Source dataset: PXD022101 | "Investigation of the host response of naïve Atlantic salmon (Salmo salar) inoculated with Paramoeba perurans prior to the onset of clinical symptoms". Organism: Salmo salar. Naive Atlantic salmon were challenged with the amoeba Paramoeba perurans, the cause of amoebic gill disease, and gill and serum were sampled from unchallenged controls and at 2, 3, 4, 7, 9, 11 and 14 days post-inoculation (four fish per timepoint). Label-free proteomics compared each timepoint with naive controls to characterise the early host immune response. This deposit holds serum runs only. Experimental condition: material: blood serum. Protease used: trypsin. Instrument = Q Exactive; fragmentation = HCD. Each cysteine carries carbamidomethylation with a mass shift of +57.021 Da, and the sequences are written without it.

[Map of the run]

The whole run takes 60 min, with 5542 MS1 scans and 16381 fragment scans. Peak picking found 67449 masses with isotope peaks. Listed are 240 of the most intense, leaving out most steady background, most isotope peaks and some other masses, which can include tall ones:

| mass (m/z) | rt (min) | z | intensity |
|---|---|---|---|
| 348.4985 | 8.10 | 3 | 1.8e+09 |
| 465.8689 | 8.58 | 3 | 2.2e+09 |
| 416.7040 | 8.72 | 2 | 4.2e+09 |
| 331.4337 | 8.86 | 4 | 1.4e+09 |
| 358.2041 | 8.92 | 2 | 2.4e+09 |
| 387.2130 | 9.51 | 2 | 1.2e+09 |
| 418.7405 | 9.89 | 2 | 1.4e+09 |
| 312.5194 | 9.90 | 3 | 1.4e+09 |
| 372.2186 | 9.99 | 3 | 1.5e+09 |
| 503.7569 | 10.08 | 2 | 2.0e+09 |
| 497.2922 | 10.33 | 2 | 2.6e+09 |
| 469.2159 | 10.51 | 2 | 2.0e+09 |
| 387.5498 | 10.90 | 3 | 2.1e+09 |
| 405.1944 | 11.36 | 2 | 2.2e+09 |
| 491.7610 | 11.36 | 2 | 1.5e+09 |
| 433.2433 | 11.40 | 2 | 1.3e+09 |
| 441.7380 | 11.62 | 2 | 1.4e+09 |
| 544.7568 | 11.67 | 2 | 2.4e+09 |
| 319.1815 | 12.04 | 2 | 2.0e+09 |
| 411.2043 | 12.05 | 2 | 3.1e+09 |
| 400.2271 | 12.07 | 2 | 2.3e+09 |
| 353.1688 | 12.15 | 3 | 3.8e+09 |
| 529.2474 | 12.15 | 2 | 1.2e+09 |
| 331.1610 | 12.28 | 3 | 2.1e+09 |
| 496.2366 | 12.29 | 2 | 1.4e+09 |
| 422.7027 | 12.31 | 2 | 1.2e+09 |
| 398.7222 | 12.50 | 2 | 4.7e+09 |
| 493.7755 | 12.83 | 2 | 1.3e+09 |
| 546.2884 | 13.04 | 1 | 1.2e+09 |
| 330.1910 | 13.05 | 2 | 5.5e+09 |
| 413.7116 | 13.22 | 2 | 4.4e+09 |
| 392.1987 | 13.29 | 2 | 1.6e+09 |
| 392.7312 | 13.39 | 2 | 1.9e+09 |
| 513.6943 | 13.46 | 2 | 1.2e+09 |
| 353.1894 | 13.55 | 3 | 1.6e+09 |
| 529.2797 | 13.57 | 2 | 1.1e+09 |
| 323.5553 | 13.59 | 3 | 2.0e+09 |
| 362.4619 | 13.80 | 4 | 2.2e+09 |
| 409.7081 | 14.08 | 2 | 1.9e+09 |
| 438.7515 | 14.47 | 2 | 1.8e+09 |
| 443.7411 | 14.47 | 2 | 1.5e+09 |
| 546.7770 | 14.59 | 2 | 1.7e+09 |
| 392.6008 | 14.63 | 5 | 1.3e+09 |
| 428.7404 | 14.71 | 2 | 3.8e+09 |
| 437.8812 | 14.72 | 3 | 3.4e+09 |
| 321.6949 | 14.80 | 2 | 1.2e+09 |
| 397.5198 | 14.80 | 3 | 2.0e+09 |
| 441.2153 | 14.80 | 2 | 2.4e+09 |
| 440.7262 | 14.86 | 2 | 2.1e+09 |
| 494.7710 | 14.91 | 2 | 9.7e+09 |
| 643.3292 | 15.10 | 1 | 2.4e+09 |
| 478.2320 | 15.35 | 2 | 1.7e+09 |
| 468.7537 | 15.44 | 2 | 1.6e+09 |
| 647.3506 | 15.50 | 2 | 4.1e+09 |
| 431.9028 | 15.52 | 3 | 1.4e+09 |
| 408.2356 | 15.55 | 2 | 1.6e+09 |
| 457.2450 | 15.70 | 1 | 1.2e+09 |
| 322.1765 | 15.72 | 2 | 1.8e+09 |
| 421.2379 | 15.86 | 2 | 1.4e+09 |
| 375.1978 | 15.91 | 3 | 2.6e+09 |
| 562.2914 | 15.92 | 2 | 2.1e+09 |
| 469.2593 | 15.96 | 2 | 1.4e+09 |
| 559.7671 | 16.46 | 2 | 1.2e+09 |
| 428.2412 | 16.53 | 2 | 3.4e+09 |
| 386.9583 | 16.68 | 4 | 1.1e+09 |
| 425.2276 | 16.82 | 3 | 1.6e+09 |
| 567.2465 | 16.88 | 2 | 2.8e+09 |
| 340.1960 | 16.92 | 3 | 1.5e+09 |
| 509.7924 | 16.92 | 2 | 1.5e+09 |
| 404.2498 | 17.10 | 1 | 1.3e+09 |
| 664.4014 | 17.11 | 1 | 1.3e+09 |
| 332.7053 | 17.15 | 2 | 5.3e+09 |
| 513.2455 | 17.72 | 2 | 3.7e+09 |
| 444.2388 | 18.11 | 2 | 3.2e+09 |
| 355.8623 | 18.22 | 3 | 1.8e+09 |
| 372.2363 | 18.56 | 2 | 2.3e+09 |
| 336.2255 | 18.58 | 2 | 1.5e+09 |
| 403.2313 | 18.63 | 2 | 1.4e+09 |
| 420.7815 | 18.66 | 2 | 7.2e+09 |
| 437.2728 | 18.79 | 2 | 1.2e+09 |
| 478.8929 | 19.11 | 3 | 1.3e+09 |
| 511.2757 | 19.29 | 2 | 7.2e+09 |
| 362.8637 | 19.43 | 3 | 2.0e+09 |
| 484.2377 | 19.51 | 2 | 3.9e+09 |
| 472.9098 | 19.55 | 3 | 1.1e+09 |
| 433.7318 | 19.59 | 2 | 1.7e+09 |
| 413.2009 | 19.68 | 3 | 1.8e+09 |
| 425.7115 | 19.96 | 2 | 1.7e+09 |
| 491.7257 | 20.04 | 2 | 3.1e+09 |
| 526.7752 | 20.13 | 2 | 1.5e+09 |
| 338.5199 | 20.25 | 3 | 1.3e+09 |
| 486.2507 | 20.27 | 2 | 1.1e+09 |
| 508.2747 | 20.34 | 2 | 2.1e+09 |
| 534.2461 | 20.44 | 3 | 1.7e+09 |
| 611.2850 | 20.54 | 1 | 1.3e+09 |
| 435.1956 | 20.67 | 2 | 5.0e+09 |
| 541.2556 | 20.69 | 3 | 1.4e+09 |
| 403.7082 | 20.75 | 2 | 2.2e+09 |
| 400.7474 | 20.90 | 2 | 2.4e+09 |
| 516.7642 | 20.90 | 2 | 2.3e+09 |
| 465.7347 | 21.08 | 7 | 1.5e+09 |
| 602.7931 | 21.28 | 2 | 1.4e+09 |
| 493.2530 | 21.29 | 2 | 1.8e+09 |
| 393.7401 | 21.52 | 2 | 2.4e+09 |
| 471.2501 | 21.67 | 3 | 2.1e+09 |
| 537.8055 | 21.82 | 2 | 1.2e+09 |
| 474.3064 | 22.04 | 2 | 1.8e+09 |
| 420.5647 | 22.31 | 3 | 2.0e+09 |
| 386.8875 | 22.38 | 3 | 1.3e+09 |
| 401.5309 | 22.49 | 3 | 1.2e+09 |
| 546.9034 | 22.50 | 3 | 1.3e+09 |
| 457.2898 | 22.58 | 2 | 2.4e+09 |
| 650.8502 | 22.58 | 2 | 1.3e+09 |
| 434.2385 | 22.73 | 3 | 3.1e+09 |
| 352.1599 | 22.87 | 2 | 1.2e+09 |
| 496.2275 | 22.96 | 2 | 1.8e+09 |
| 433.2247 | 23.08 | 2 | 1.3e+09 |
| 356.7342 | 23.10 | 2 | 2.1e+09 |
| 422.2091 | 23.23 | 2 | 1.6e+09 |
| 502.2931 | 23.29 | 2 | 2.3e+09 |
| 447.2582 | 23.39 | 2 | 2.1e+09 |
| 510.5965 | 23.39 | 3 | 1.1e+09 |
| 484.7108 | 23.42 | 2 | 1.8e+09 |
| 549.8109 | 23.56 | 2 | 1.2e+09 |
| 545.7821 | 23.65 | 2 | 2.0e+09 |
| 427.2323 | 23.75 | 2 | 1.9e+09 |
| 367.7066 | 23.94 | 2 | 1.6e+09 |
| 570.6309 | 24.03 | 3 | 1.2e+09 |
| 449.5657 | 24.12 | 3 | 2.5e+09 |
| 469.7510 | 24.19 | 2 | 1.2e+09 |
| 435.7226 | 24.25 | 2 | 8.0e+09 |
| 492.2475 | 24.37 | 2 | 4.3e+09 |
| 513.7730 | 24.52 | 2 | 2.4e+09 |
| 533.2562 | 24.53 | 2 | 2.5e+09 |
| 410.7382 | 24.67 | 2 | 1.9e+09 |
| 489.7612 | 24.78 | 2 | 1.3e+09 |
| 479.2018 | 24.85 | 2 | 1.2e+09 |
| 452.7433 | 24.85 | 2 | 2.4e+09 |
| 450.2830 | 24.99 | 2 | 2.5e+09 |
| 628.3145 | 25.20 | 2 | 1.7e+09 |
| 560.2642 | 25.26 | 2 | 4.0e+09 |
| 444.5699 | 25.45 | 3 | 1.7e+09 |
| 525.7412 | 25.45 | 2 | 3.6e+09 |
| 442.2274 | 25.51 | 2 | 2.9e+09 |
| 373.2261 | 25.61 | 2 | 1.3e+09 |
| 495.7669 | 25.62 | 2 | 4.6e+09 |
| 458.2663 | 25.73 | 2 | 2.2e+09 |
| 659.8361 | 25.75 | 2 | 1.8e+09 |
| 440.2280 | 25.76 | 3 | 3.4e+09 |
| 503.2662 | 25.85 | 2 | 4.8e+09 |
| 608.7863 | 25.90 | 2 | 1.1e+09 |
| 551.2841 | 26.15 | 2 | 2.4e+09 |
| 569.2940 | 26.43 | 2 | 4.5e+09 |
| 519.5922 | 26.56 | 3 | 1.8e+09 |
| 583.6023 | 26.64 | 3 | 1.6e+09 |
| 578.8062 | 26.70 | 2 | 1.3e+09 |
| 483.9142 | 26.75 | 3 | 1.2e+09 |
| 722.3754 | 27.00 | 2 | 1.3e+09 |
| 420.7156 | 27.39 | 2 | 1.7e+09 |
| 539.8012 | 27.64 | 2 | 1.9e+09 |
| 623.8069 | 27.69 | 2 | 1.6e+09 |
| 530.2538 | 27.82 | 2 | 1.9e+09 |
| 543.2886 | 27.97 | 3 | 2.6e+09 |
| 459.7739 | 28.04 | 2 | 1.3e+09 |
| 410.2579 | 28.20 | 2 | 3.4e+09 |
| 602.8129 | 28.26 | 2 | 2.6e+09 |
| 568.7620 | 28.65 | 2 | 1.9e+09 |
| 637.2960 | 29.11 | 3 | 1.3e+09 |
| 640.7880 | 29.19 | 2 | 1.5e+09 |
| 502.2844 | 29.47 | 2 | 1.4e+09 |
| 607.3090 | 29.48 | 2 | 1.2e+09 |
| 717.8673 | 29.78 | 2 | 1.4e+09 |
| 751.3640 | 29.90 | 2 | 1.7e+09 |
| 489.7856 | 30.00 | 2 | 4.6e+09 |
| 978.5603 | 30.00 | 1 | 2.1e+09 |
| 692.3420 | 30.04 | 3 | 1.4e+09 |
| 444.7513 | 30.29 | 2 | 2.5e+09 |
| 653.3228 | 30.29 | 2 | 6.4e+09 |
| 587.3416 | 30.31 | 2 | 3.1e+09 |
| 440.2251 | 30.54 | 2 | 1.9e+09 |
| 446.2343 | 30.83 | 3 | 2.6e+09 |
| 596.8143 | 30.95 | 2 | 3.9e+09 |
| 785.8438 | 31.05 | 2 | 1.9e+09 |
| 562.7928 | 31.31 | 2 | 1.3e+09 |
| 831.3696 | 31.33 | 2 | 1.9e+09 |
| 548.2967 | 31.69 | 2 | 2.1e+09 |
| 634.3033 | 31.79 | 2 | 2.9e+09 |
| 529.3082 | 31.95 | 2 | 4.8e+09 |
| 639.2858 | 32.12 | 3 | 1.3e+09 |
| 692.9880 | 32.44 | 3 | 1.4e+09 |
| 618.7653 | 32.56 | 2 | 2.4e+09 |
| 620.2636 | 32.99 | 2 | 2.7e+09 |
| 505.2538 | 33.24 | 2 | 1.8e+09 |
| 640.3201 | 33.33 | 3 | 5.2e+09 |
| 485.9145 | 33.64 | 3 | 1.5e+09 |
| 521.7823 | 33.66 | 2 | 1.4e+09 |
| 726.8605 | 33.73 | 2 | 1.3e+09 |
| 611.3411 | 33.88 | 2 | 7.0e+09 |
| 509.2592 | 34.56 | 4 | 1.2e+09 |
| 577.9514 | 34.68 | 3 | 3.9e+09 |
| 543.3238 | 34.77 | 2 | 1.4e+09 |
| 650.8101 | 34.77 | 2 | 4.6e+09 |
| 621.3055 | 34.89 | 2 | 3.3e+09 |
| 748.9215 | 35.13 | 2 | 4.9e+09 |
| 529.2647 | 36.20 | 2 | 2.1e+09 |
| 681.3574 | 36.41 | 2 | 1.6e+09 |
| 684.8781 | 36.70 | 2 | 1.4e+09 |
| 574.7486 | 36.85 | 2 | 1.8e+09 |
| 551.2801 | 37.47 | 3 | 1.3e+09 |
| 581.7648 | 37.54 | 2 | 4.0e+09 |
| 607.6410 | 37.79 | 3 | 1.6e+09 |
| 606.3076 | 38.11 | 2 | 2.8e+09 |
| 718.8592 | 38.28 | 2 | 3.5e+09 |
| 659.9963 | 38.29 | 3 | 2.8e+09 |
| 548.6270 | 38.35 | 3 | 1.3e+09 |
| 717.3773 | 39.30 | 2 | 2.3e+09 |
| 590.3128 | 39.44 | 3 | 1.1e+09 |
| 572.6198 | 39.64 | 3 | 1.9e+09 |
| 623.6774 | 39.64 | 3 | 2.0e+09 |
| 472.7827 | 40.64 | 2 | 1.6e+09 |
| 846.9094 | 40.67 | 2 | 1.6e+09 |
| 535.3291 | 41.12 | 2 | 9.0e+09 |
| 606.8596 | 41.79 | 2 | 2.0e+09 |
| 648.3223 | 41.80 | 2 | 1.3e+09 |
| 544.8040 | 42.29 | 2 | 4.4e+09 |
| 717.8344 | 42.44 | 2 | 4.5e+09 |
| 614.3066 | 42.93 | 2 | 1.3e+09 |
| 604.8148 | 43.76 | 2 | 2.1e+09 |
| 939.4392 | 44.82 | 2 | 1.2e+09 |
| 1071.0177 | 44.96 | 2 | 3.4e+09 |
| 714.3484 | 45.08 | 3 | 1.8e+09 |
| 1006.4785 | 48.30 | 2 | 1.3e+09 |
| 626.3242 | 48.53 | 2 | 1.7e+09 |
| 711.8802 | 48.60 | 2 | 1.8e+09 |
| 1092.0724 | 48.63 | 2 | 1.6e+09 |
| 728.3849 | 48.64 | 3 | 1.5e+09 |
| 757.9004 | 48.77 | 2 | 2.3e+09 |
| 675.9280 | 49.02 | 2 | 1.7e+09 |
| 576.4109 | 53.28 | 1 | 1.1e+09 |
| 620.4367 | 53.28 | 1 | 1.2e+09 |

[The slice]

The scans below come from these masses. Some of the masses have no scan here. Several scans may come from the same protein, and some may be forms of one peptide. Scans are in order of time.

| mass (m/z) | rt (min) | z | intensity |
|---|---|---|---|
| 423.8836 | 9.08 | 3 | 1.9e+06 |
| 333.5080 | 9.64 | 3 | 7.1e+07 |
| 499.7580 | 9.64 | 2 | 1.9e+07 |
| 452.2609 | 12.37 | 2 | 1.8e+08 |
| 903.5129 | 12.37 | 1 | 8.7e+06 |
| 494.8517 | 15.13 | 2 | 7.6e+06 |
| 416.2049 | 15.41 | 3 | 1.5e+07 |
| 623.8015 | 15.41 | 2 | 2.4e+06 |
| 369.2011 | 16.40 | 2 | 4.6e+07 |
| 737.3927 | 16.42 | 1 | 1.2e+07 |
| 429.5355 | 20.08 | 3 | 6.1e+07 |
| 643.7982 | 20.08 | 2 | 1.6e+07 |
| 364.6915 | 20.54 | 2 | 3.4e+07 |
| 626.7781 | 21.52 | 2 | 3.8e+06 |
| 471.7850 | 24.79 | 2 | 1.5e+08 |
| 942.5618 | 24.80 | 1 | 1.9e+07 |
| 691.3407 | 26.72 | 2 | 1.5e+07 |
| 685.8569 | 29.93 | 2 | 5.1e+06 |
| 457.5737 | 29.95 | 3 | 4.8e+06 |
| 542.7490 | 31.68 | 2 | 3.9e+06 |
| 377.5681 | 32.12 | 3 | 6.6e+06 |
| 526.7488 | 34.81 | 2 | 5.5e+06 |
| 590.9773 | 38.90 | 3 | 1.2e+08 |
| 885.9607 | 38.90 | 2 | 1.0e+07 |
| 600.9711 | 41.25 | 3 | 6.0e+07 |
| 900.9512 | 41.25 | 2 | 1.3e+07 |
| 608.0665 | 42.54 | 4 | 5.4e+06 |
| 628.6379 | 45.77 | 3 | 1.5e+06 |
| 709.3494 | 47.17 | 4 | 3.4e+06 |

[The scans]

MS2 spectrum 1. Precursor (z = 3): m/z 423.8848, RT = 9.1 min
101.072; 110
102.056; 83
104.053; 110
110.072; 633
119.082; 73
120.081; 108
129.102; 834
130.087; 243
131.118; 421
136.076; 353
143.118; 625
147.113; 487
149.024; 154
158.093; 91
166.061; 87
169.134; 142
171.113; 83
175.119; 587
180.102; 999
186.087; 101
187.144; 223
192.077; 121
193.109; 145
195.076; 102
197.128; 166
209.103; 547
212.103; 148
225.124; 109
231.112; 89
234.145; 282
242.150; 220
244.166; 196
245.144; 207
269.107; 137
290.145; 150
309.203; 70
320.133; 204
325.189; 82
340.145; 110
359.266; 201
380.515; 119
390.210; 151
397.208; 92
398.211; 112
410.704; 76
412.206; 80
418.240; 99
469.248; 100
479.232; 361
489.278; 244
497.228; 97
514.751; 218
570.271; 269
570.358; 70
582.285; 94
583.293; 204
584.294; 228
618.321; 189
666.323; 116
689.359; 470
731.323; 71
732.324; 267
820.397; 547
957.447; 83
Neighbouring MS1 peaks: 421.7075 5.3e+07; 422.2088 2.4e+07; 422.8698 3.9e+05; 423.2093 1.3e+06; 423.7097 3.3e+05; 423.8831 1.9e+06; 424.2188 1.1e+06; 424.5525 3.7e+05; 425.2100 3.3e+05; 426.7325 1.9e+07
Marked peaks: imm Q = 101.072; imm E = 102.056; imm M = 104.053; imm H = 110.072; y1-17 = 158.093; y1 = 175.119; b2-17 = 225.124; b2 = 242.150; y4^2 = 245.144; y2 = 290.145; internal AHM = 340.145; y7^2 = 410.704; y3 = 418.240; y8^2 = 479.232; y4 = 489.278; y9^2 = 514.751; y10-17^2 = 570.271; y5 = 618.321; y6 = 689.359; y7 = 820.397
Best candidate: LQAHMAEAKDR
ID confidence: high, 99%
Competing matches: -

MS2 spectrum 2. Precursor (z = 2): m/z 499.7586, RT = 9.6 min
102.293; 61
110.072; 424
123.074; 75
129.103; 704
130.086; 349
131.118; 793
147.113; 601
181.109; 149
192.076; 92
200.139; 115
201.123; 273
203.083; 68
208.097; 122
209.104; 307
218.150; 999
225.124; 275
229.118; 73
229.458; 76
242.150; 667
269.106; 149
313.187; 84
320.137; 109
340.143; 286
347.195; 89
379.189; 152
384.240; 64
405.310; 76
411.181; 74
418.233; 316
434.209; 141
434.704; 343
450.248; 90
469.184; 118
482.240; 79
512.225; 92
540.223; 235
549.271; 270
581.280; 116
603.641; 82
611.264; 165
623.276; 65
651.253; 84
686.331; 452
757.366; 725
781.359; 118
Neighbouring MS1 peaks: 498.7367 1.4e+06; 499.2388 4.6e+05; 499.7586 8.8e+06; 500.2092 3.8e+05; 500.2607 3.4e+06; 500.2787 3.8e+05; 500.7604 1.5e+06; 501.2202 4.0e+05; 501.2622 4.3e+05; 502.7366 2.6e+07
Compared with scan 1, this peptide measures about 271.13 Da lighter. The peaks in common include scan 1's b2. Moved by the same mass: scan 1's y3 to 147.113 (y1 here), y4 to 218.150 (y2 here), y5 to 347.195 (y3 here), y6 to 418.233 (y4 here), y7 to 549.271 (y5 here).
Marked peaks: imm H = 110.072; y1-18 = 129.103; y1-17 = 130.086; y1 = 147.113; internal AH-28 = 181.109; y2-18 = 200.139; y2-17 = 201.123; internal MA = 203.083; internal AH = 209.104; y2 = 218.150; b2-17 = 225.124; b2 = 242.150; internal HM = 269.106; b3 = 313.187; internal AHM = 340.143; y3 = 347.195; y7^2 = 379.189; internal AHMA = 411.181; y4 = 418.233; y8-18^2 = 434.209; y8-17^2 = 434.704; b4 = 450.248; internal HMAE = 469.184; y5 = 549.271; b5 = 581.280; y6 = 686.331; y7 = 757.366; b7 = 781.359
Best candidate: LQAHMAEAK
ID confidence: high, 99%
Competing matches: -

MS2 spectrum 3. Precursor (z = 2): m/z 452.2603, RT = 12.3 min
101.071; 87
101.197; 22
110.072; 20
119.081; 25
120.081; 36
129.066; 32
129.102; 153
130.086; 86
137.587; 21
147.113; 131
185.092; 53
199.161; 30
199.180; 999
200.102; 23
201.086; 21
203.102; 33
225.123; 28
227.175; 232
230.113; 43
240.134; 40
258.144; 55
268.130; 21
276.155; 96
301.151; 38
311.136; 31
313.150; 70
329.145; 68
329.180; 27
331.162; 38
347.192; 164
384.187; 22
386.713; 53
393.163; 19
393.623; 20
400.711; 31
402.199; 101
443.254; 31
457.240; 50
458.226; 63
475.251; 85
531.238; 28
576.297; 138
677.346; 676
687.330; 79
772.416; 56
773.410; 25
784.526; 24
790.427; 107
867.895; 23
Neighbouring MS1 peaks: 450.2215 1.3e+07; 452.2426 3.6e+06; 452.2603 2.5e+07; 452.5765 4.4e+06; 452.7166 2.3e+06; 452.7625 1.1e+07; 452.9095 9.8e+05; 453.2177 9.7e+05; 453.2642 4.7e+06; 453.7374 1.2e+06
Marked peaks: imm Q = 101.071; y1-18 = 129.102; y1-17 = 130.086; y1 = 147.113; internal TT-18 = 185.092; a2 = 199.180; internal QA = 200.102; internal AE = 201.086; internal TT = 203.102; b2 = 227.175; internal TQ = 230.113; y2-18 = 258.144; y2 = 276.155; internal TQA = 301.151; internal QAE-18 = 311.136; internal TTQ-18 = 313.150; internal QAE = 329.145; y3-18 = 329.180; internal TTQ = 331.162; y3 = 347.192; y7-18^2 = 386.713; internal TTQA = 402.199; parent-18^2 = 443.254; y4-18 = 457.240; y4-17 = 458.226; y4 = 475.251; y5 = 576.297; y6 = 677.346; y7-18 = 772.416; y7-17 = 773.410; y7 = 790.427
Best candidate: LLTTQAEK
ID confidence: high, 99%
Competing matches: -

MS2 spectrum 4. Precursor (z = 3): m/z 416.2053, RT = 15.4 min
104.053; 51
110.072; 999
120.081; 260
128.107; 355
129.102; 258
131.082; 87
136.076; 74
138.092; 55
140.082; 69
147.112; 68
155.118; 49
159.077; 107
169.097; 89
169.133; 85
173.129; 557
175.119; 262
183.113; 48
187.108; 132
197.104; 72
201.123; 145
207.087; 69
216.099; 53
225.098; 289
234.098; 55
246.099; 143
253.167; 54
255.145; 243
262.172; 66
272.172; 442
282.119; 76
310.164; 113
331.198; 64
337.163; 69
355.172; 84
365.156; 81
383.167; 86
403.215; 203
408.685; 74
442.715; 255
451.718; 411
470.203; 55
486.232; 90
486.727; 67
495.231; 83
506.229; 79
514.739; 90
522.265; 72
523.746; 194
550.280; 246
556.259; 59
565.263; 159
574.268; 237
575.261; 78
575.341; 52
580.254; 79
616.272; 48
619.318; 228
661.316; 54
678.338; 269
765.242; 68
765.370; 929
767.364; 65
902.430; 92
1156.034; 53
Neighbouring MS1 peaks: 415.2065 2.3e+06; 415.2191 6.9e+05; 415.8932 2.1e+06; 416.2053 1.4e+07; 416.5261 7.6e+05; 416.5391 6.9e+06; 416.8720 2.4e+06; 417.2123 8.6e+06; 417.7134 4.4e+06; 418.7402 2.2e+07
Marked peaks: imm M = 104.053; imm H = 110.072; imm F = 120.081; internal TG-28 = 131.082; internal TG = 159.077; a2 = 173.129; y1 = 175.119; b2-18 = 183.113; internal SH-28 = 197.104; b2 = 201.123; internal SH-18 = 207.087; internal SQ = 216.099; internal SH = 225.098; y2-17 = 255.145; y2 = 272.172; internal GSH = 282.119; internal TGSH = 383.167; y3 = 403.215; y7-18^2 = 442.715; y7^2 = 451.718; y8-18^2 = 486.232; y8^2 = 495.231; y9-18^2 = 514.739; y9^2 = 523.746; y4 = 550.280; y10-18^2 = 565.263; y10^2 = 574.268; y5-17 = 661.316; y5 = 678.338; y6 = 765.370; y7 = 902.430
Best candidate: VTGSHSQFMPR
ID confidence: high, 99%
Competing matches: -

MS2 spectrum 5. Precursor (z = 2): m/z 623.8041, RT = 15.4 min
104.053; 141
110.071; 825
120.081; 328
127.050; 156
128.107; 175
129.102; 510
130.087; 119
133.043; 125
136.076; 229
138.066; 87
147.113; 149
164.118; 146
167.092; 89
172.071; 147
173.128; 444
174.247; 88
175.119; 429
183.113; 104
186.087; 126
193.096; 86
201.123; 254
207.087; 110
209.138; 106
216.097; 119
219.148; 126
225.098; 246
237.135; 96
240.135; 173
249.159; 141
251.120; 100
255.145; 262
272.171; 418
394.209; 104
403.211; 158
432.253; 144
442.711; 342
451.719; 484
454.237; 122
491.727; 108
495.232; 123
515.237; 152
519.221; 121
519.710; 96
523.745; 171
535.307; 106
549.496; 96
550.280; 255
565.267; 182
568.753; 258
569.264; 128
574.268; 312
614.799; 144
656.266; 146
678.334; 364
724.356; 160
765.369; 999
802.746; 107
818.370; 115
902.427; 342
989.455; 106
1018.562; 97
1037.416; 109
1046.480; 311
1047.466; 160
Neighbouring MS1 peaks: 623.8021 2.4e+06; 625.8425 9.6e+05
The same neutral mass as scan 4, at another charge and at about the same time. Recurring here: that scan's y4, y5, y6, y7, y7^2, y8^2, y9^2 and y10^2.
Marked peaks: imm M = 104.053; imm H = 110.071; imm F = 120.081; a2 = 173.128; y1 = 175.119; b2-18 = 183.113; b2 = 201.123; internal SH-18 = 207.087; internal SQ = 216.097; internal SH = 225.098; b3-18 = 240.135; y2-17 = 255.145; y2 = 272.171; y3 = 403.211; y7-18^2 = 442.711; y7^2 = 451.719; y8^2 = 495.232; y9-17^2 = 515.237; y9^2 = 523.745; y4 = 550.280; y10-18^2 = 565.267; b6 = 569.264; y10^2 = 574.268; parent-18^2 = 614.799; y5 = 678.334; y6 = 765.369; y7 = 902.427; y8 = 989.455; y9 = 1046.480
Best candidate: VTGSHSQFMPR
ID confidence: high, 99%
Competing matches: -

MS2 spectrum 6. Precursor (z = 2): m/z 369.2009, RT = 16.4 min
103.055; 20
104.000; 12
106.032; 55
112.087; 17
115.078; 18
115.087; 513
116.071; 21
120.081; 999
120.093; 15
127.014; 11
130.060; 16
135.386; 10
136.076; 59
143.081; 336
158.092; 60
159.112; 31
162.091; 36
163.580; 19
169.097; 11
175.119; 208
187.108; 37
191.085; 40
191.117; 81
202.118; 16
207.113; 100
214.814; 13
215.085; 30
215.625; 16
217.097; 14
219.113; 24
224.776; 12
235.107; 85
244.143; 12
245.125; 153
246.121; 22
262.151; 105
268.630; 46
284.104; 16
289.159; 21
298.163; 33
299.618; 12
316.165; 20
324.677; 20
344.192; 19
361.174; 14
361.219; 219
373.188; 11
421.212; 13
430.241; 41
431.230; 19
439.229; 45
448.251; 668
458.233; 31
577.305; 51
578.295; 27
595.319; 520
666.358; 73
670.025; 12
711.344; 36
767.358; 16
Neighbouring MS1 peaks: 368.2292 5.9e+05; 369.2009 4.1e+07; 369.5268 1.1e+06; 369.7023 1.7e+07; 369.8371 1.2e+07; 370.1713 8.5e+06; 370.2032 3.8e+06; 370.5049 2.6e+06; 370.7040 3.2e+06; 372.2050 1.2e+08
Marked peaks: imm R-17 = 112.087; a2 = 115.087; imm F = 120.081; b2 = 143.081; y1-17 = 158.092; internal SV-28 = 159.112; internal SV-18 = 169.097; y1 = 175.119; internal SV = 187.108; internal AF-28 = 191.117; internal FS-28 = 207.113; y4-18^2 = 215.625; internal FS-18 = 217.097; internal AF = 219.113; internal FS = 235.107; y2-18 = 244.143; y2-17 = 245.125; y2 = 262.151; y5-18^2 = 289.159; y5^2 = 298.163; y6-18^2 = 324.677; y3-17 = 344.192; y3 = 361.219; y4-18 = 430.241; y4 = 448.251; y5-18 = 577.305; y5-17 = 578.295; y5 = 595.319; y6 = 666.358
Best candidate: AAFSVSR
ID confidence: high, 99%
Competing matches: -

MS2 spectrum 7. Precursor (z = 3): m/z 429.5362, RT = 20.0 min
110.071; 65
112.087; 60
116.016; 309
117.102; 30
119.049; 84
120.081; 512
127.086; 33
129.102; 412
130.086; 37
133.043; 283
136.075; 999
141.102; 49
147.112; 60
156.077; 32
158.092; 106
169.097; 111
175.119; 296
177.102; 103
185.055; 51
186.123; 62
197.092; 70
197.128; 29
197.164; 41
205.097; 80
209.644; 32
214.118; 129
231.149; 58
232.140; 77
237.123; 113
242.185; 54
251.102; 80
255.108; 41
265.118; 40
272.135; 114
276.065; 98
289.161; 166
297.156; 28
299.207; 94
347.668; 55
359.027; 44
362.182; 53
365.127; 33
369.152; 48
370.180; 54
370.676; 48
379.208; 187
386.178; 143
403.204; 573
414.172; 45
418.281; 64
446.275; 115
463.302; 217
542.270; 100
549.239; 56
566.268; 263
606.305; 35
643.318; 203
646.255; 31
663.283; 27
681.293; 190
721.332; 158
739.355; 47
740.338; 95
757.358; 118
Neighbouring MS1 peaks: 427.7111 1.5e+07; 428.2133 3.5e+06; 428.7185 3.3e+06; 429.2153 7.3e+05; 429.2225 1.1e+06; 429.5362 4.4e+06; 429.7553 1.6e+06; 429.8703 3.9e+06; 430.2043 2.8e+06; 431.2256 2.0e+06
Marked peaks: imm R-17 = 112.087; imm F = 120.081; imm C(cam) = 133.043; imm Y = 136.075; b3-18^2 = 141.102; y1-17 = 158.092; y1 = 175.119; internal GF-28 = 177.102; internal GF = 205.097; b2 = 242.185; y2-17 = 272.135; internal CD = 276.065; y2 = 289.161; b3 = 299.207; internal GFC = 365.127; y3-17 = 386.178; y3 = 403.204; a4 = 418.281; b4 = 446.275; y4-17 = 549.239; y4 = 566.268; b5 = 606.305; y5-18 = 663.283; y5 = 681.293; b6 = 721.332
Best candidate: KLGFCDYNNR
ID confidence: high, 99%
Competing matches: -

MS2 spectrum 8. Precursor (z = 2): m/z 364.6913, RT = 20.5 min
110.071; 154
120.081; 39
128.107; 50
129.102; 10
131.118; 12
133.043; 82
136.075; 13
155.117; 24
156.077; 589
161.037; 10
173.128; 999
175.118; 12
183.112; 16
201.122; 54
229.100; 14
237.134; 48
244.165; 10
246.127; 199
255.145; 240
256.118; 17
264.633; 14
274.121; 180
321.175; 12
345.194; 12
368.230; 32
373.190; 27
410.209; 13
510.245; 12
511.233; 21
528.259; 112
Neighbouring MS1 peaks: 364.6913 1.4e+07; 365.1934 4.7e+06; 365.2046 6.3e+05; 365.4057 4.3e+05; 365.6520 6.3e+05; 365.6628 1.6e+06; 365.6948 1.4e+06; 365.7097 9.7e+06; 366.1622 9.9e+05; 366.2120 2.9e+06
Marked peaks: no assignments
Best candidate: not identified

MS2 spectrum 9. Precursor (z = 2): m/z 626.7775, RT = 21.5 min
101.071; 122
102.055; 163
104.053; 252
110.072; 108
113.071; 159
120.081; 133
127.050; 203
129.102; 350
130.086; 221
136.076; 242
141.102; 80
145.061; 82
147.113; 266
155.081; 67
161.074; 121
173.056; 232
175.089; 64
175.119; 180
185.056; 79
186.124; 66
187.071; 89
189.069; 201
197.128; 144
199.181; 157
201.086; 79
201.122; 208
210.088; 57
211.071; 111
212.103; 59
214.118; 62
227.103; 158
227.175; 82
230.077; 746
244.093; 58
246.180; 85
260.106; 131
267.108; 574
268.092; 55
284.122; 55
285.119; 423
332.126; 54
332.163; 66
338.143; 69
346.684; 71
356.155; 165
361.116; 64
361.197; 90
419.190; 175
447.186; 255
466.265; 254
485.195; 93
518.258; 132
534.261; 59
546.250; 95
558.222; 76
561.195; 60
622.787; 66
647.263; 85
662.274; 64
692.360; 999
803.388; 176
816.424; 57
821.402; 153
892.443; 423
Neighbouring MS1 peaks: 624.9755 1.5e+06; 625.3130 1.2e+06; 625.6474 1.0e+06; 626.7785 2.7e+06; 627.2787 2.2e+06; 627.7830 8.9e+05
Marked peaks: imm E = 102.055; imm M = 104.053; y1-18 = 129.102; y1-17 = 130.086; imm Y = 136.076; a2 = 145.061; y1 = 147.113; internal GM-28 = 161.074; b2 = 173.056; internal EG = 187.071; internal GM = 189.069; internal AE = 201.086; internal EP = 227.103; b3 = 230.077; y2 = 246.180; internal GMA = 260.106; internal PEG = 284.122; internal MAE = 332.126; y6^2 = 346.684; b4 = 361.116; internal PEGY = 447.186; y4 = 466.265; b6 = 561.195; y6 = 692.360; y7-18 = 803.388; y7 = 821.402; y8 = 892.443
Best candidate: GDGMAEPEGYVK
ID confidence: high, 99%
Competing matches: -

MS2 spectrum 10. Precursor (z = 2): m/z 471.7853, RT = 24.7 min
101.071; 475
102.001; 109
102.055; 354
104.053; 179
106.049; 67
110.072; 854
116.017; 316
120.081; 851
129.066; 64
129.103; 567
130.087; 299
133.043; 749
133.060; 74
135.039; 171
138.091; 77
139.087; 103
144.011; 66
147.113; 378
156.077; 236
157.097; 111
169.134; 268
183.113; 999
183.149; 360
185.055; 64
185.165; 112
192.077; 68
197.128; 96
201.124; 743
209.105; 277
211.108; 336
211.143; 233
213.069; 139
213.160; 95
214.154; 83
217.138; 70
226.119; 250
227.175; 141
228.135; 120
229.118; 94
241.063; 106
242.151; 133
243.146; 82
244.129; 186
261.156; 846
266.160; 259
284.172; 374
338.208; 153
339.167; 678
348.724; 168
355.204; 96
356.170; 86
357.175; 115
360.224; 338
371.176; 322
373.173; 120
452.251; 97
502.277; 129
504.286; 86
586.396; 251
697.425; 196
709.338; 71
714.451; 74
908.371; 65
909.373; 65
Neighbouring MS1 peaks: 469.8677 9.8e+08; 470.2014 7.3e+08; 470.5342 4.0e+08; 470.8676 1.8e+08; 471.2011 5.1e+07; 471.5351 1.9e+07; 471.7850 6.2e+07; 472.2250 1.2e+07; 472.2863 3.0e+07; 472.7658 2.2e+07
Marked peaks: imm Q = 101.071; a1 = 102.055; y1-18 = 129.103; y1-17 = 130.087; y1 = 147.113; a2 = 201.124; b2-18 = 211.108; b2 = 229.118; y2-18 = 243.146; y2-17 = 244.129; y2 = 261.156; b3-18 = 339.167; b3 = 357.175; y3 = 360.224; b4-18 = 452.251; y5 = 586.396; y6-17 = 697.425; y6 = 714.451
Best candidate: EVQLLVNK
ID confidence: high, 98%
Competing matches: -

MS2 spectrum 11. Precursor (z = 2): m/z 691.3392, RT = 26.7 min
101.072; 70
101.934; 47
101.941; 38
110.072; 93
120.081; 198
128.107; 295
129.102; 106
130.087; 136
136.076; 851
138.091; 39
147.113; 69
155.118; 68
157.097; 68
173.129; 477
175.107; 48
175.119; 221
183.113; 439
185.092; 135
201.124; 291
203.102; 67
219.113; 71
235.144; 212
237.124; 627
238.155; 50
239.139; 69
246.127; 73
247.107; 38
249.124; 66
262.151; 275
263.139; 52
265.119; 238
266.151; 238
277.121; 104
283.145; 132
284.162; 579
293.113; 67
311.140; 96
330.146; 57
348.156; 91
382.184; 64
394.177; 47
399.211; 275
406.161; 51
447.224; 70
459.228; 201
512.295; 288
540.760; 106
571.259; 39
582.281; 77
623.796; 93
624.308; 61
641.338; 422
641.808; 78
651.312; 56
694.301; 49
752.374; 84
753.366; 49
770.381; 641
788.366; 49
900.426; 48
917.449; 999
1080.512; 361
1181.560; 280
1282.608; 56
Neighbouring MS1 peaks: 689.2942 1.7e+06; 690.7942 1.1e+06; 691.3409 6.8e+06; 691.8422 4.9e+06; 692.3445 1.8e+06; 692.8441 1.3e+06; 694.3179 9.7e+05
Marked peaks: imm H = 110.072; imm F = 120.081; imm Y = 136.076; a2 = 173.129; internal TT-28 = 175.107; y1 = 175.119; b2-18 = 183.113; internal TT-18 = 185.092; b2 = 201.124; internal TT = 203.102; internal TY-28 = 237.124; internal TY-18 = 247.107; internal FE-28 = 249.124; y2 = 262.151; internal TY = 265.119; internal FE = 277.121; internal YF-28 = 283.145; b3-18 = 284.162; internal YF = 311.140; y3-17 = 382.184; y3 = 399.211; internal FEE = 406.161; b4-18 = 447.224; y7^2 = 459.228; y4 = 512.295; y8^2 = 540.760; y9-18^2 = 582.281; y5-17 = 624.308; y5 = 641.338; y10^2 = 641.808; y6-18 = 752.374; y6 = 770.381; y7-17 = 900.426; y7 = 917.449; y8 = 1080.512; y9 = 1181.560; y10 = 1282.608
Best candidate: VTTYFEELHSR
ID confidence: high, 99%
Competing matches: -

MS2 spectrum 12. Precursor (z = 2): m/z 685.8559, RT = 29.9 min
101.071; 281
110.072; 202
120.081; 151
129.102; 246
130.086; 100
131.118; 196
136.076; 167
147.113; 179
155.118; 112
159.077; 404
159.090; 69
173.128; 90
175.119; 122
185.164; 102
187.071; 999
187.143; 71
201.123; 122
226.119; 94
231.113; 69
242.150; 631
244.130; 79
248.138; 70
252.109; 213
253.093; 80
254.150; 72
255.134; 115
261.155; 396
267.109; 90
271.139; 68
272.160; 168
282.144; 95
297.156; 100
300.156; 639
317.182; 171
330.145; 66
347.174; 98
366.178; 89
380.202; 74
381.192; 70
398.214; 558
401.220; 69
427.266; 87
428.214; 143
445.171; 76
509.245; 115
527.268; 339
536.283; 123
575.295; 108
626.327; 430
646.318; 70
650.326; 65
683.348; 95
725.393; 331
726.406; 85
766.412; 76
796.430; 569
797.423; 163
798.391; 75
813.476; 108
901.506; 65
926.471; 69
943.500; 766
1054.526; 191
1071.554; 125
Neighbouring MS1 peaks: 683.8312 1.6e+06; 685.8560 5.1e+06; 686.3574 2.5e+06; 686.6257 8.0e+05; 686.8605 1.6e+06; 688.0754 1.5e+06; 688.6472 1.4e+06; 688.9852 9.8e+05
Marked peaks: imm Q = 101.071; imm H = 110.072; imm F = 120.081; y1-18 = 129.102; y1-17 = 130.086; y1 = 147.113; a2 = 159.077; b2 = 187.071; internal LQ = 242.150; y2-17 = 244.130; internal HN = 252.109; y2 = 261.155; internal EH = 267.109; a3 = 272.160; b3-18 = 282.144; b3 = 300.156; internal VEH = 366.178; y3-18 = 380.202; y3-17 = 381.192; y3 = 398.214; b4 = 428.214; y4-18 = 509.245; y9^2 = 536.283; y5 = 626.327; b6 = 646.318; y6 = 725.393; y7 = 796.430; y8-17 = 926.471; y8 = 943.500; y9-17 = 1054.526; y9 = 1071.554
Best candidate: DALQFAVVEHNK
ID confidence: high, 99%
Competing matches: -

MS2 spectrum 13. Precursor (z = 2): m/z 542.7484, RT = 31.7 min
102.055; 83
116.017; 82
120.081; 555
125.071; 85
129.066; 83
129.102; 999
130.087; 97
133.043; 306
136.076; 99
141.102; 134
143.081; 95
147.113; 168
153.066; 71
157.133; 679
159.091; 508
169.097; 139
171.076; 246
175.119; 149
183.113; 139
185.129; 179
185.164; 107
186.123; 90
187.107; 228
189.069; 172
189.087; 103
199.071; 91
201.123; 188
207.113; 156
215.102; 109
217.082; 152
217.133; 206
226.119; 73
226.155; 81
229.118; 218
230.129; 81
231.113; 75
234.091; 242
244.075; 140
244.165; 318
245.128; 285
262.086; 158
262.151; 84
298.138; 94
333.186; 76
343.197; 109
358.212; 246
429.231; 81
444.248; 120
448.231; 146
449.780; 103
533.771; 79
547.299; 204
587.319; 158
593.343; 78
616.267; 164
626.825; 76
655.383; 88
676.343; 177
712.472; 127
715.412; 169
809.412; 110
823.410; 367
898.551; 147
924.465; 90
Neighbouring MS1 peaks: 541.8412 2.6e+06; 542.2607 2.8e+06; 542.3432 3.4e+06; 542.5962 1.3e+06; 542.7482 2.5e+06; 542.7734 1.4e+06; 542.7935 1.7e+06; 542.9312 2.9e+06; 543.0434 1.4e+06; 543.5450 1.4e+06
Marked peaks: imm E = 102.055; imm F = 120.081; a1 = 133.043; imm W = 159.091; y1 = 175.119; a2 = 234.091; b2-18 = 244.075; b2 = 262.086; y2 = 262.151; y3 = 448.231; y4 = 547.299; y5 = 676.343; y6 = 823.410; y7 = 924.465
Best candidate: CTFEVWSR
ID confidence: high, 99%
Competing matches: -

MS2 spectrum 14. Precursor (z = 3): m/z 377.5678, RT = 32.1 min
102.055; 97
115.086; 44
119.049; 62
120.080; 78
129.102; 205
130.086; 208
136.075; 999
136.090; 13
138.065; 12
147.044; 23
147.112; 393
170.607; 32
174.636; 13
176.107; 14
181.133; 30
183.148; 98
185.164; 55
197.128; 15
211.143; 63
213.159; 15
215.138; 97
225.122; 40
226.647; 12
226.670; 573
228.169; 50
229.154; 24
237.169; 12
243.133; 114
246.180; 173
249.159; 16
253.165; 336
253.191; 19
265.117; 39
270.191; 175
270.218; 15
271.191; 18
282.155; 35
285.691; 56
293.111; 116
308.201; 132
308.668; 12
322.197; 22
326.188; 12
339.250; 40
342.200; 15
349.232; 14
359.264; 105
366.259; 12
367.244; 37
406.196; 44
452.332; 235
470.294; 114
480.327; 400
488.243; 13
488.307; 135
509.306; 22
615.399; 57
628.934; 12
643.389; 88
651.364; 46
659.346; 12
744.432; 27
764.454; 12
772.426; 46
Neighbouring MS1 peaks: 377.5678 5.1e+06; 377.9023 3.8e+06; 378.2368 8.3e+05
Marked peaks: imm E = 102.055; y1-18 = 129.102; y1-17 = 130.086; imm Y = 136.075; y1 = 147.112; internal PL-28 = 183.148; internal LV-28 = 185.164; internal PL = 211.143; internal LV = 213.159; internal EL-28 = 215.138; internal EL-18 = 225.122; y2-18 = 228.169; y2-17 = 229.154; internal EL = 243.133; y2 = 246.180; b2-17 = 253.165; internal YE-28 = 265.117; b2 = 270.191; internal YE = 293.111; b5^2 = 322.197; y5^2 = 326.188; a3 = 339.250; internal ELV = 342.200; b3-18 = 349.232; y3 = 359.264; b3 = 367.244; internal LYE = 406.196; a4 = 452.332; y4-18 = 470.294; b4 = 480.327; y4 = 488.307; y8^2 = 509.306; a5 = 615.399; b5 = 643.389; y5 = 651.364; a6 = 744.432; y6 = 764.454; b6 = 772.426
Best candidate: LRPLYELVK
ID confidence: high, 99%
Competing matches: -

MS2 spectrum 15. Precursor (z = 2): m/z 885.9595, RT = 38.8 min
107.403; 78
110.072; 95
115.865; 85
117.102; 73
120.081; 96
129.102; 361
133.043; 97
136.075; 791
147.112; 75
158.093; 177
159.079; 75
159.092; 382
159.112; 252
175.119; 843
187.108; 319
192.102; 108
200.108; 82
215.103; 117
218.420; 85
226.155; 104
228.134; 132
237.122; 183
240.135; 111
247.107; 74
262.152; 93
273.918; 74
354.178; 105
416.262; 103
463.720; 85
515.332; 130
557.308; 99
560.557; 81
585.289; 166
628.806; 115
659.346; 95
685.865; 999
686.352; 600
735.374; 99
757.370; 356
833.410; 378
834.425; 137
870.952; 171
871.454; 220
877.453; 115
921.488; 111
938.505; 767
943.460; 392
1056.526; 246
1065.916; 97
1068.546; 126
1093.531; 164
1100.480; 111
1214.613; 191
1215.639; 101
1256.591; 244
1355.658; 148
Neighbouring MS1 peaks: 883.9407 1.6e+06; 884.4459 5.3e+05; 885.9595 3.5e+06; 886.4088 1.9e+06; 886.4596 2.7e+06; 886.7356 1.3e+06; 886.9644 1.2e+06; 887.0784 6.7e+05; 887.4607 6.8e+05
Marked peaks: imm F = 120.081; imm Y = 136.075; y1-17 = 158.093; a2 = 159.112; y1 = 175.119; b2 = 187.108; internal VD = 215.103; internal VQ = 228.134; y3 = 416.262; y4 = 515.332; b5 = 557.308; b10^2 = 628.806; y10^2 = 685.865; b6-18 = 686.352; b7 = 833.410; parent-17^2 = 877.453; y7-17 = 921.488; y7 = 938.505; b9 = 1093.531; y9 = 1214.613; b10 = 1256.591; b11 = 1355.658
Best candidate: SVVDRFEPYYVQIR
ID confidence: high, 99%
Competing matches: -

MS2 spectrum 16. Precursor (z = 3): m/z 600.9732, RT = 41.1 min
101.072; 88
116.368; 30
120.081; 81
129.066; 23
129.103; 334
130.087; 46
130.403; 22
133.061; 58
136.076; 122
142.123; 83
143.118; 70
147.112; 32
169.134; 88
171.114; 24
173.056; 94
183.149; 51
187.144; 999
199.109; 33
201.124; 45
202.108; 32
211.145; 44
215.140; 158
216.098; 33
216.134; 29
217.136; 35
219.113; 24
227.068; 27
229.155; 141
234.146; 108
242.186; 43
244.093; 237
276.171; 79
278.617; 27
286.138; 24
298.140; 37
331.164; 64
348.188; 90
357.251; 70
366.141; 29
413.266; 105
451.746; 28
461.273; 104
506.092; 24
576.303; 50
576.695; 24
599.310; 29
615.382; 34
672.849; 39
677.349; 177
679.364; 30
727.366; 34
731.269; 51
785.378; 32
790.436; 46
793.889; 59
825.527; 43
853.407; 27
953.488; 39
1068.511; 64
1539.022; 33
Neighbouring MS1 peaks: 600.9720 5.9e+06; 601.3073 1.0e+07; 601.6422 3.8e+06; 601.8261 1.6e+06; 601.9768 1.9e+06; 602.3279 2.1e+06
Marked peaks: imm Q = 101.072; imm F = 120.081; y1-18 = 129.103; y1-17 = 130.087; imm Y = 136.076; y1 = 147.112; a2 = 187.144; b2 = 215.140; internal DQ-28 = 216.098; y2-18 = 216.134; y2 = 234.146; internal DQ = 244.093; internal FK = 276.171; y3-17 = 331.164; y3 = 348.188; y4 = 461.273; y5 = 576.303; y6 = 677.349; b12^2 = 727.366; y13-17^2 = 785.378; y7 = 790.436; y13^2 = 793.889; y8 = 953.488
Best candidate: TIDQFKDYITDLNSK
ID confidence: high, 99%
Competing matches: -

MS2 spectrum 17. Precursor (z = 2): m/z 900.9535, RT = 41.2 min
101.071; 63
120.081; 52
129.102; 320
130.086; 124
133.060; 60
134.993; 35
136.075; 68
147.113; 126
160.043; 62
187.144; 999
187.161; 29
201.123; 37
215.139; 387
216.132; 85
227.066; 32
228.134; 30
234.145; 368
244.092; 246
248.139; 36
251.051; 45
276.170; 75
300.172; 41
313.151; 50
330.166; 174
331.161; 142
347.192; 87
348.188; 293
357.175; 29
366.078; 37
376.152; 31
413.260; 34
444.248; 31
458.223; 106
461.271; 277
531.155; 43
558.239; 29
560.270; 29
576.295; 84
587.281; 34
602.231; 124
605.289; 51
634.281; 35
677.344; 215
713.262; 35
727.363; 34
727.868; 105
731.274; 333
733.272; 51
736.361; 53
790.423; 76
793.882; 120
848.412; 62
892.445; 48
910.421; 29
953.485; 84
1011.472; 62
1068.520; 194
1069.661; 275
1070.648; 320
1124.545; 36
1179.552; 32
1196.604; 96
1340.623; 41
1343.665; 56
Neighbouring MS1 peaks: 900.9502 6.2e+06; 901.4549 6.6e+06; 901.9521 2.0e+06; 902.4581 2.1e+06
The same neutral mass as scan 16, at another charge and at about the same time. Recurring here: that scan's y2, y3, y4, y5, y6, y7, y8 and y13^2.
Marked peaks: imm Q = 101.071; imm F = 120.081; y1-18 = 129.102; y1-17 = 130.086; imm Y = 136.075; y1 = 147.113; a2 = 187.144; b2 = 215.139; y2-18 = 216.132; internal LN = 228.134; y2 = 234.145; internal DQ = 244.092; internal FK = 276.170; b3 = 330.166; y3-17 = 331.161; y3 = 348.188; internal IDQ = 357.175; y4-17 = 444.248; b4 = 458.223; y4 = 461.271; y5 = 576.295; b5-18 = 587.281; b5 = 605.289; y6 = 677.344; b12^2 = 727.363; y12-17^2 = 727.868; y12^2 = 736.361; y7 = 790.423; y13^2 = 793.882; b7 = 848.412; parent-17^2 = 892.445; y8 = 953.485; b8 = 1011.472; y9 = 1068.520; b9 = 1124.545; y10 = 1196.604; b11 = 1340.623; y11 = 1343.665
Best candidate: TIDQFKDYITDLNSK
ID confidence: high, 99%
Competing matches: -

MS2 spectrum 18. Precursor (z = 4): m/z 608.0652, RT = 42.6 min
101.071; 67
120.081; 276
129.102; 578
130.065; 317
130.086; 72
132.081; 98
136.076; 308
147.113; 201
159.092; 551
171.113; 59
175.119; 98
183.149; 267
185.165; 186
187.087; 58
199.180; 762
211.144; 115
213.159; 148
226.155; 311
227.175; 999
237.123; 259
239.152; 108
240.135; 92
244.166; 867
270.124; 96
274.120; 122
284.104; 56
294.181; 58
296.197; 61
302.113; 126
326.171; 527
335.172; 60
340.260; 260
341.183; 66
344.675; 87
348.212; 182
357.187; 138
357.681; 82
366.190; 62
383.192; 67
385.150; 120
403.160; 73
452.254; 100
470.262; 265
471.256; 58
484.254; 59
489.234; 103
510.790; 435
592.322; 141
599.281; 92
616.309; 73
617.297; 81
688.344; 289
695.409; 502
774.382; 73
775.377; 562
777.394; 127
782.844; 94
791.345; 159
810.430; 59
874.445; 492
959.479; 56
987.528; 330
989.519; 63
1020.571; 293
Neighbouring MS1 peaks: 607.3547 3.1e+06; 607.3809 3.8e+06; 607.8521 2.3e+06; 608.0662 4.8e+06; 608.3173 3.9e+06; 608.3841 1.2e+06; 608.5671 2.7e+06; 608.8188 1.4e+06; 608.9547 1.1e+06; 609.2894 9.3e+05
Marked peaks: a1 = 101.071; b2-18^2 = 120.081; y1-18 = 129.102; y1-17 = 130.086; imm Y = 136.076; y1 = 147.113; imm W = 159.092; y2-18 = 226.155; b2-18 = 239.152; b2-17 = 240.135; y2 = 244.166; internal PLD = 326.171; internal DPK = 341.183; y6^2 = 348.212; b6-18^2 = 357.187; b6^2 = 366.190; internal DWT-18 = 385.150; internal DWT = 403.160; y4-18 = 452.254; y4 = 470.262; internal YPLD = 489.234; y9^2 = 510.790; y10^2 = 592.322; b5-18 = 616.309; b5-17 = 617.297; y6 = 695.409; y7 = 810.430; b8 = 959.479; y9 = 1020.571
Best candidate: QKFETPLDWTYPLDPKPEPK
ID confidence: fairly high, 90%
Competing matches: -

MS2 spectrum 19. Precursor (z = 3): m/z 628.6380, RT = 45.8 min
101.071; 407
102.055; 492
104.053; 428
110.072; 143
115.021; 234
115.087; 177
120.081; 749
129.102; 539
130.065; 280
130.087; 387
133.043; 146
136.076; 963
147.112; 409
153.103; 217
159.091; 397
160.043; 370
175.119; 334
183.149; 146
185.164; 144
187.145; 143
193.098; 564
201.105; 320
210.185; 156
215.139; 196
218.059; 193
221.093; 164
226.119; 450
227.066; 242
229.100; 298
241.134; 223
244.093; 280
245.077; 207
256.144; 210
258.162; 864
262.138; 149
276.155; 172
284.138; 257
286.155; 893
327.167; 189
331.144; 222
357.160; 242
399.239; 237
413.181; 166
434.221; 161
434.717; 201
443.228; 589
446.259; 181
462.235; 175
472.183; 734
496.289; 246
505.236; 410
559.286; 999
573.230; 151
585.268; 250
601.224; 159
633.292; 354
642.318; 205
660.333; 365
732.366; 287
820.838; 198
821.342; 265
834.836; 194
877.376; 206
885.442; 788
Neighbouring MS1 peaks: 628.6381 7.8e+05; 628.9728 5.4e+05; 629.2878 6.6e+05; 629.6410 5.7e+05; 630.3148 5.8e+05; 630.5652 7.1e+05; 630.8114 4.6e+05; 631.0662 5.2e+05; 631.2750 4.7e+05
Marked peaks: imm Q = 101.071; imm E = 102.055; imm M = 104.053; y1-18 = 129.102; y1-17 = 130.087; y1 = 147.112; imm W = 159.091; a2 = 258.162; y2 = 276.155; b2 = 286.155; internal PQT = 327.167; internal PMQ = 357.160; b3 = 399.239; internal PWE = 413.181; y7-18^2 = 434.221; y7-17^2 = 434.717; y7^2 = 443.228; y3 = 462.235; internal PMQD = 472.183; b4 = 496.289; y4 = 559.286; internal PMQDE = 601.224; y5-18 = 642.318; y5 = 660.333; y7 = 885.442
Best candidate: WVLPMQDEPQTPWEK
ID confidence: high, 99%
Competing matches: -

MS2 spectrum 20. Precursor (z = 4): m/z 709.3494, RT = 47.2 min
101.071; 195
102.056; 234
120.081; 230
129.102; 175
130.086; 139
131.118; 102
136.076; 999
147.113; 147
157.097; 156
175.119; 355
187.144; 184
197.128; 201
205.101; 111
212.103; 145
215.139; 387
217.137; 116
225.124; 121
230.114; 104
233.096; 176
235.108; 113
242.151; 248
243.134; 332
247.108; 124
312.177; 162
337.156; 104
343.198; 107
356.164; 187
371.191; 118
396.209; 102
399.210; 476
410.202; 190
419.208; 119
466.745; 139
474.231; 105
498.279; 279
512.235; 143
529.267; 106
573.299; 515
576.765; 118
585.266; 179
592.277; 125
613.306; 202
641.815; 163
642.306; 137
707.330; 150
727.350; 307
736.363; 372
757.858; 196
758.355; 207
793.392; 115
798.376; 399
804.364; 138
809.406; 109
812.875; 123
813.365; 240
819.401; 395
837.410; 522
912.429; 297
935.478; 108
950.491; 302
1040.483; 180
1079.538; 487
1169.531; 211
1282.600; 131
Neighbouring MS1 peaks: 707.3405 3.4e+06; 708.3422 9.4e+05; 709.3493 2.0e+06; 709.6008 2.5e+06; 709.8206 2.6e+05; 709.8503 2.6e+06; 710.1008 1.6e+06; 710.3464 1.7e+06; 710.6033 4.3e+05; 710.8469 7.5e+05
Marked peaks: imm Q = 101.071; imm E = 102.056; imm Y = 136.076; y1 = 175.119; internal TL-28 = 187.144; internal TL-18 = 197.128; internal TM-28 = 205.101; internal QT-18 = 212.103; internal TL = 215.139; internal LE-18 = 225.124; internal QT = 230.114; internal TM = 233.096; internal LQ = 242.151; internal LE = 243.134; y2 = 312.177; internal LQT = 343.198; internal ELQ = 371.191; y3 = 399.210; b7-18^2 = 410.202; b7^2 = 419.208; b8-18^2 = 466.745; b4 = 474.231; y4 = 498.279; y9-17^2 = 512.235; b5 = 573.299; y10^2 = 585.266; y5 = 613.306; y11^2 = 641.815; y12^2 = 707.330; y6 = 727.350; b6 = 736.363; y13^2 = 757.858; y13^2 13C = 758.355; y14-18^2 = 812.875; y14-17^2 = 813.365; b7-18 = 819.401; b7 = 837.410; y8 = 912.429; b8 = 950.491; y9 = 1040.483; b9 = 1079.538; y10 = 1169.531
Best candidate: DRTTVYTLELQTMLEQNANDVSHR
ID confidence: high, 99%
Competing matches: -

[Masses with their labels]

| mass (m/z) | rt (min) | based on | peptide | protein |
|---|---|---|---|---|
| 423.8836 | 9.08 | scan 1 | LQAHMAEAKDR | apoea |
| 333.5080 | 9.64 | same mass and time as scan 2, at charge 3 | LQAHMAEAK | apoea |
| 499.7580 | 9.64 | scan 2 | LQAHMAEAK | apoea |
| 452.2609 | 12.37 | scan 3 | LLTTQAEK | apoea |
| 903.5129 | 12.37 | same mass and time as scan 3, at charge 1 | LLTTQAEK | apoea |
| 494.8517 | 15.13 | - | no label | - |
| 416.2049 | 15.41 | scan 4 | VTGSHSQFMPR | Zona pellucida sperm-binding protein 3 (A0A1S3KPB9) |
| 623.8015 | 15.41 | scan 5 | VTGSHSQFMPR | Zona pellucida sperm-binding protein 3 (A0A1S3KPB9) |
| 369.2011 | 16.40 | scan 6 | AAFSVSR | C1QC |
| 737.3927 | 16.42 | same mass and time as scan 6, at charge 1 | AAFSVSR | C1QC |
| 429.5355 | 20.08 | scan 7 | KLGFCDYNNR | C1QC |
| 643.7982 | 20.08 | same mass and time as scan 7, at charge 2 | KLGFCDYNNR | C1QC |
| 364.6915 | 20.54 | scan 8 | no label | - |
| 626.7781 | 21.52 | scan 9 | GDGMAEPEGYVK | Perforin-1-like (A0A1S3LHF2) |
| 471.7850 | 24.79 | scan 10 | EVQLLVNK | apoea |
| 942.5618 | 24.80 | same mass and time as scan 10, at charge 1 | EVQLLVNK | apoea |
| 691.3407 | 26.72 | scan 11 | VTTYFEELHSR | apoea |
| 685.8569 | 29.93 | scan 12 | DALQFAVVEHNK | CYT |
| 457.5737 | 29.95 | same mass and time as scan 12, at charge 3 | DALQFAVVEHNK | CYT |
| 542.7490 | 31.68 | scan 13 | CTFEVWSR | CYT |
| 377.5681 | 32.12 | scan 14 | LRPLYELVK | c7b |
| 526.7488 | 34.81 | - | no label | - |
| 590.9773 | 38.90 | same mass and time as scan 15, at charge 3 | SVVDRFEPYYVQIR | apoea |
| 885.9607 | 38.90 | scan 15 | SVVDRFEPYYVQIR | apoea |
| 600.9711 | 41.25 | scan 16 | TIDQFKDYITDLNSK | apoea |
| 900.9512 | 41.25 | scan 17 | TIDQFKDYITDLNSK | apoea |
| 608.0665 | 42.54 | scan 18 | QKFETPLDWTYPLDPKPEPK | Zona pellucida sperm-binding protein 3 (A0A1S3KPB9) |
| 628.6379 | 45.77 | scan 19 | WVLPMQDEPQTPWEK | apoea |
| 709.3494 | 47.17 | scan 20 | DRTTVYTLELQTMLEQNANDVSHR | apoea |

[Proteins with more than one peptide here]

- Scans 1, 2, 3, 10, 11, 15, 16, 17, 19 and 20: 9 peptides of Apolipoprotein Ea (apoea, A0A1S3M355). These scans cover residues 19-48, 101-141, 164-174, 181-194 and 207-214 of its 270 residues.
- Scans 4, 5 and 18: 2 peptides of Zona pellucida sperm-binding protein 3 (LOC100380781, A0A1S3KPB9). These scans cover residues 66-85 and 302-312 of its 437 residues.
- Scans 6 and 7: 2 peptides of Complement C1q subcomponent subunit C (C1QC, B5X3K9). These scans cover residues 114-120 and 184-193 of its 247 residues.
- Scans 12 and 13: 2 peptides of Cystatin (CYT, B5XEA7). These scans cover residues 39-50 and 110-117 of its 132 residues.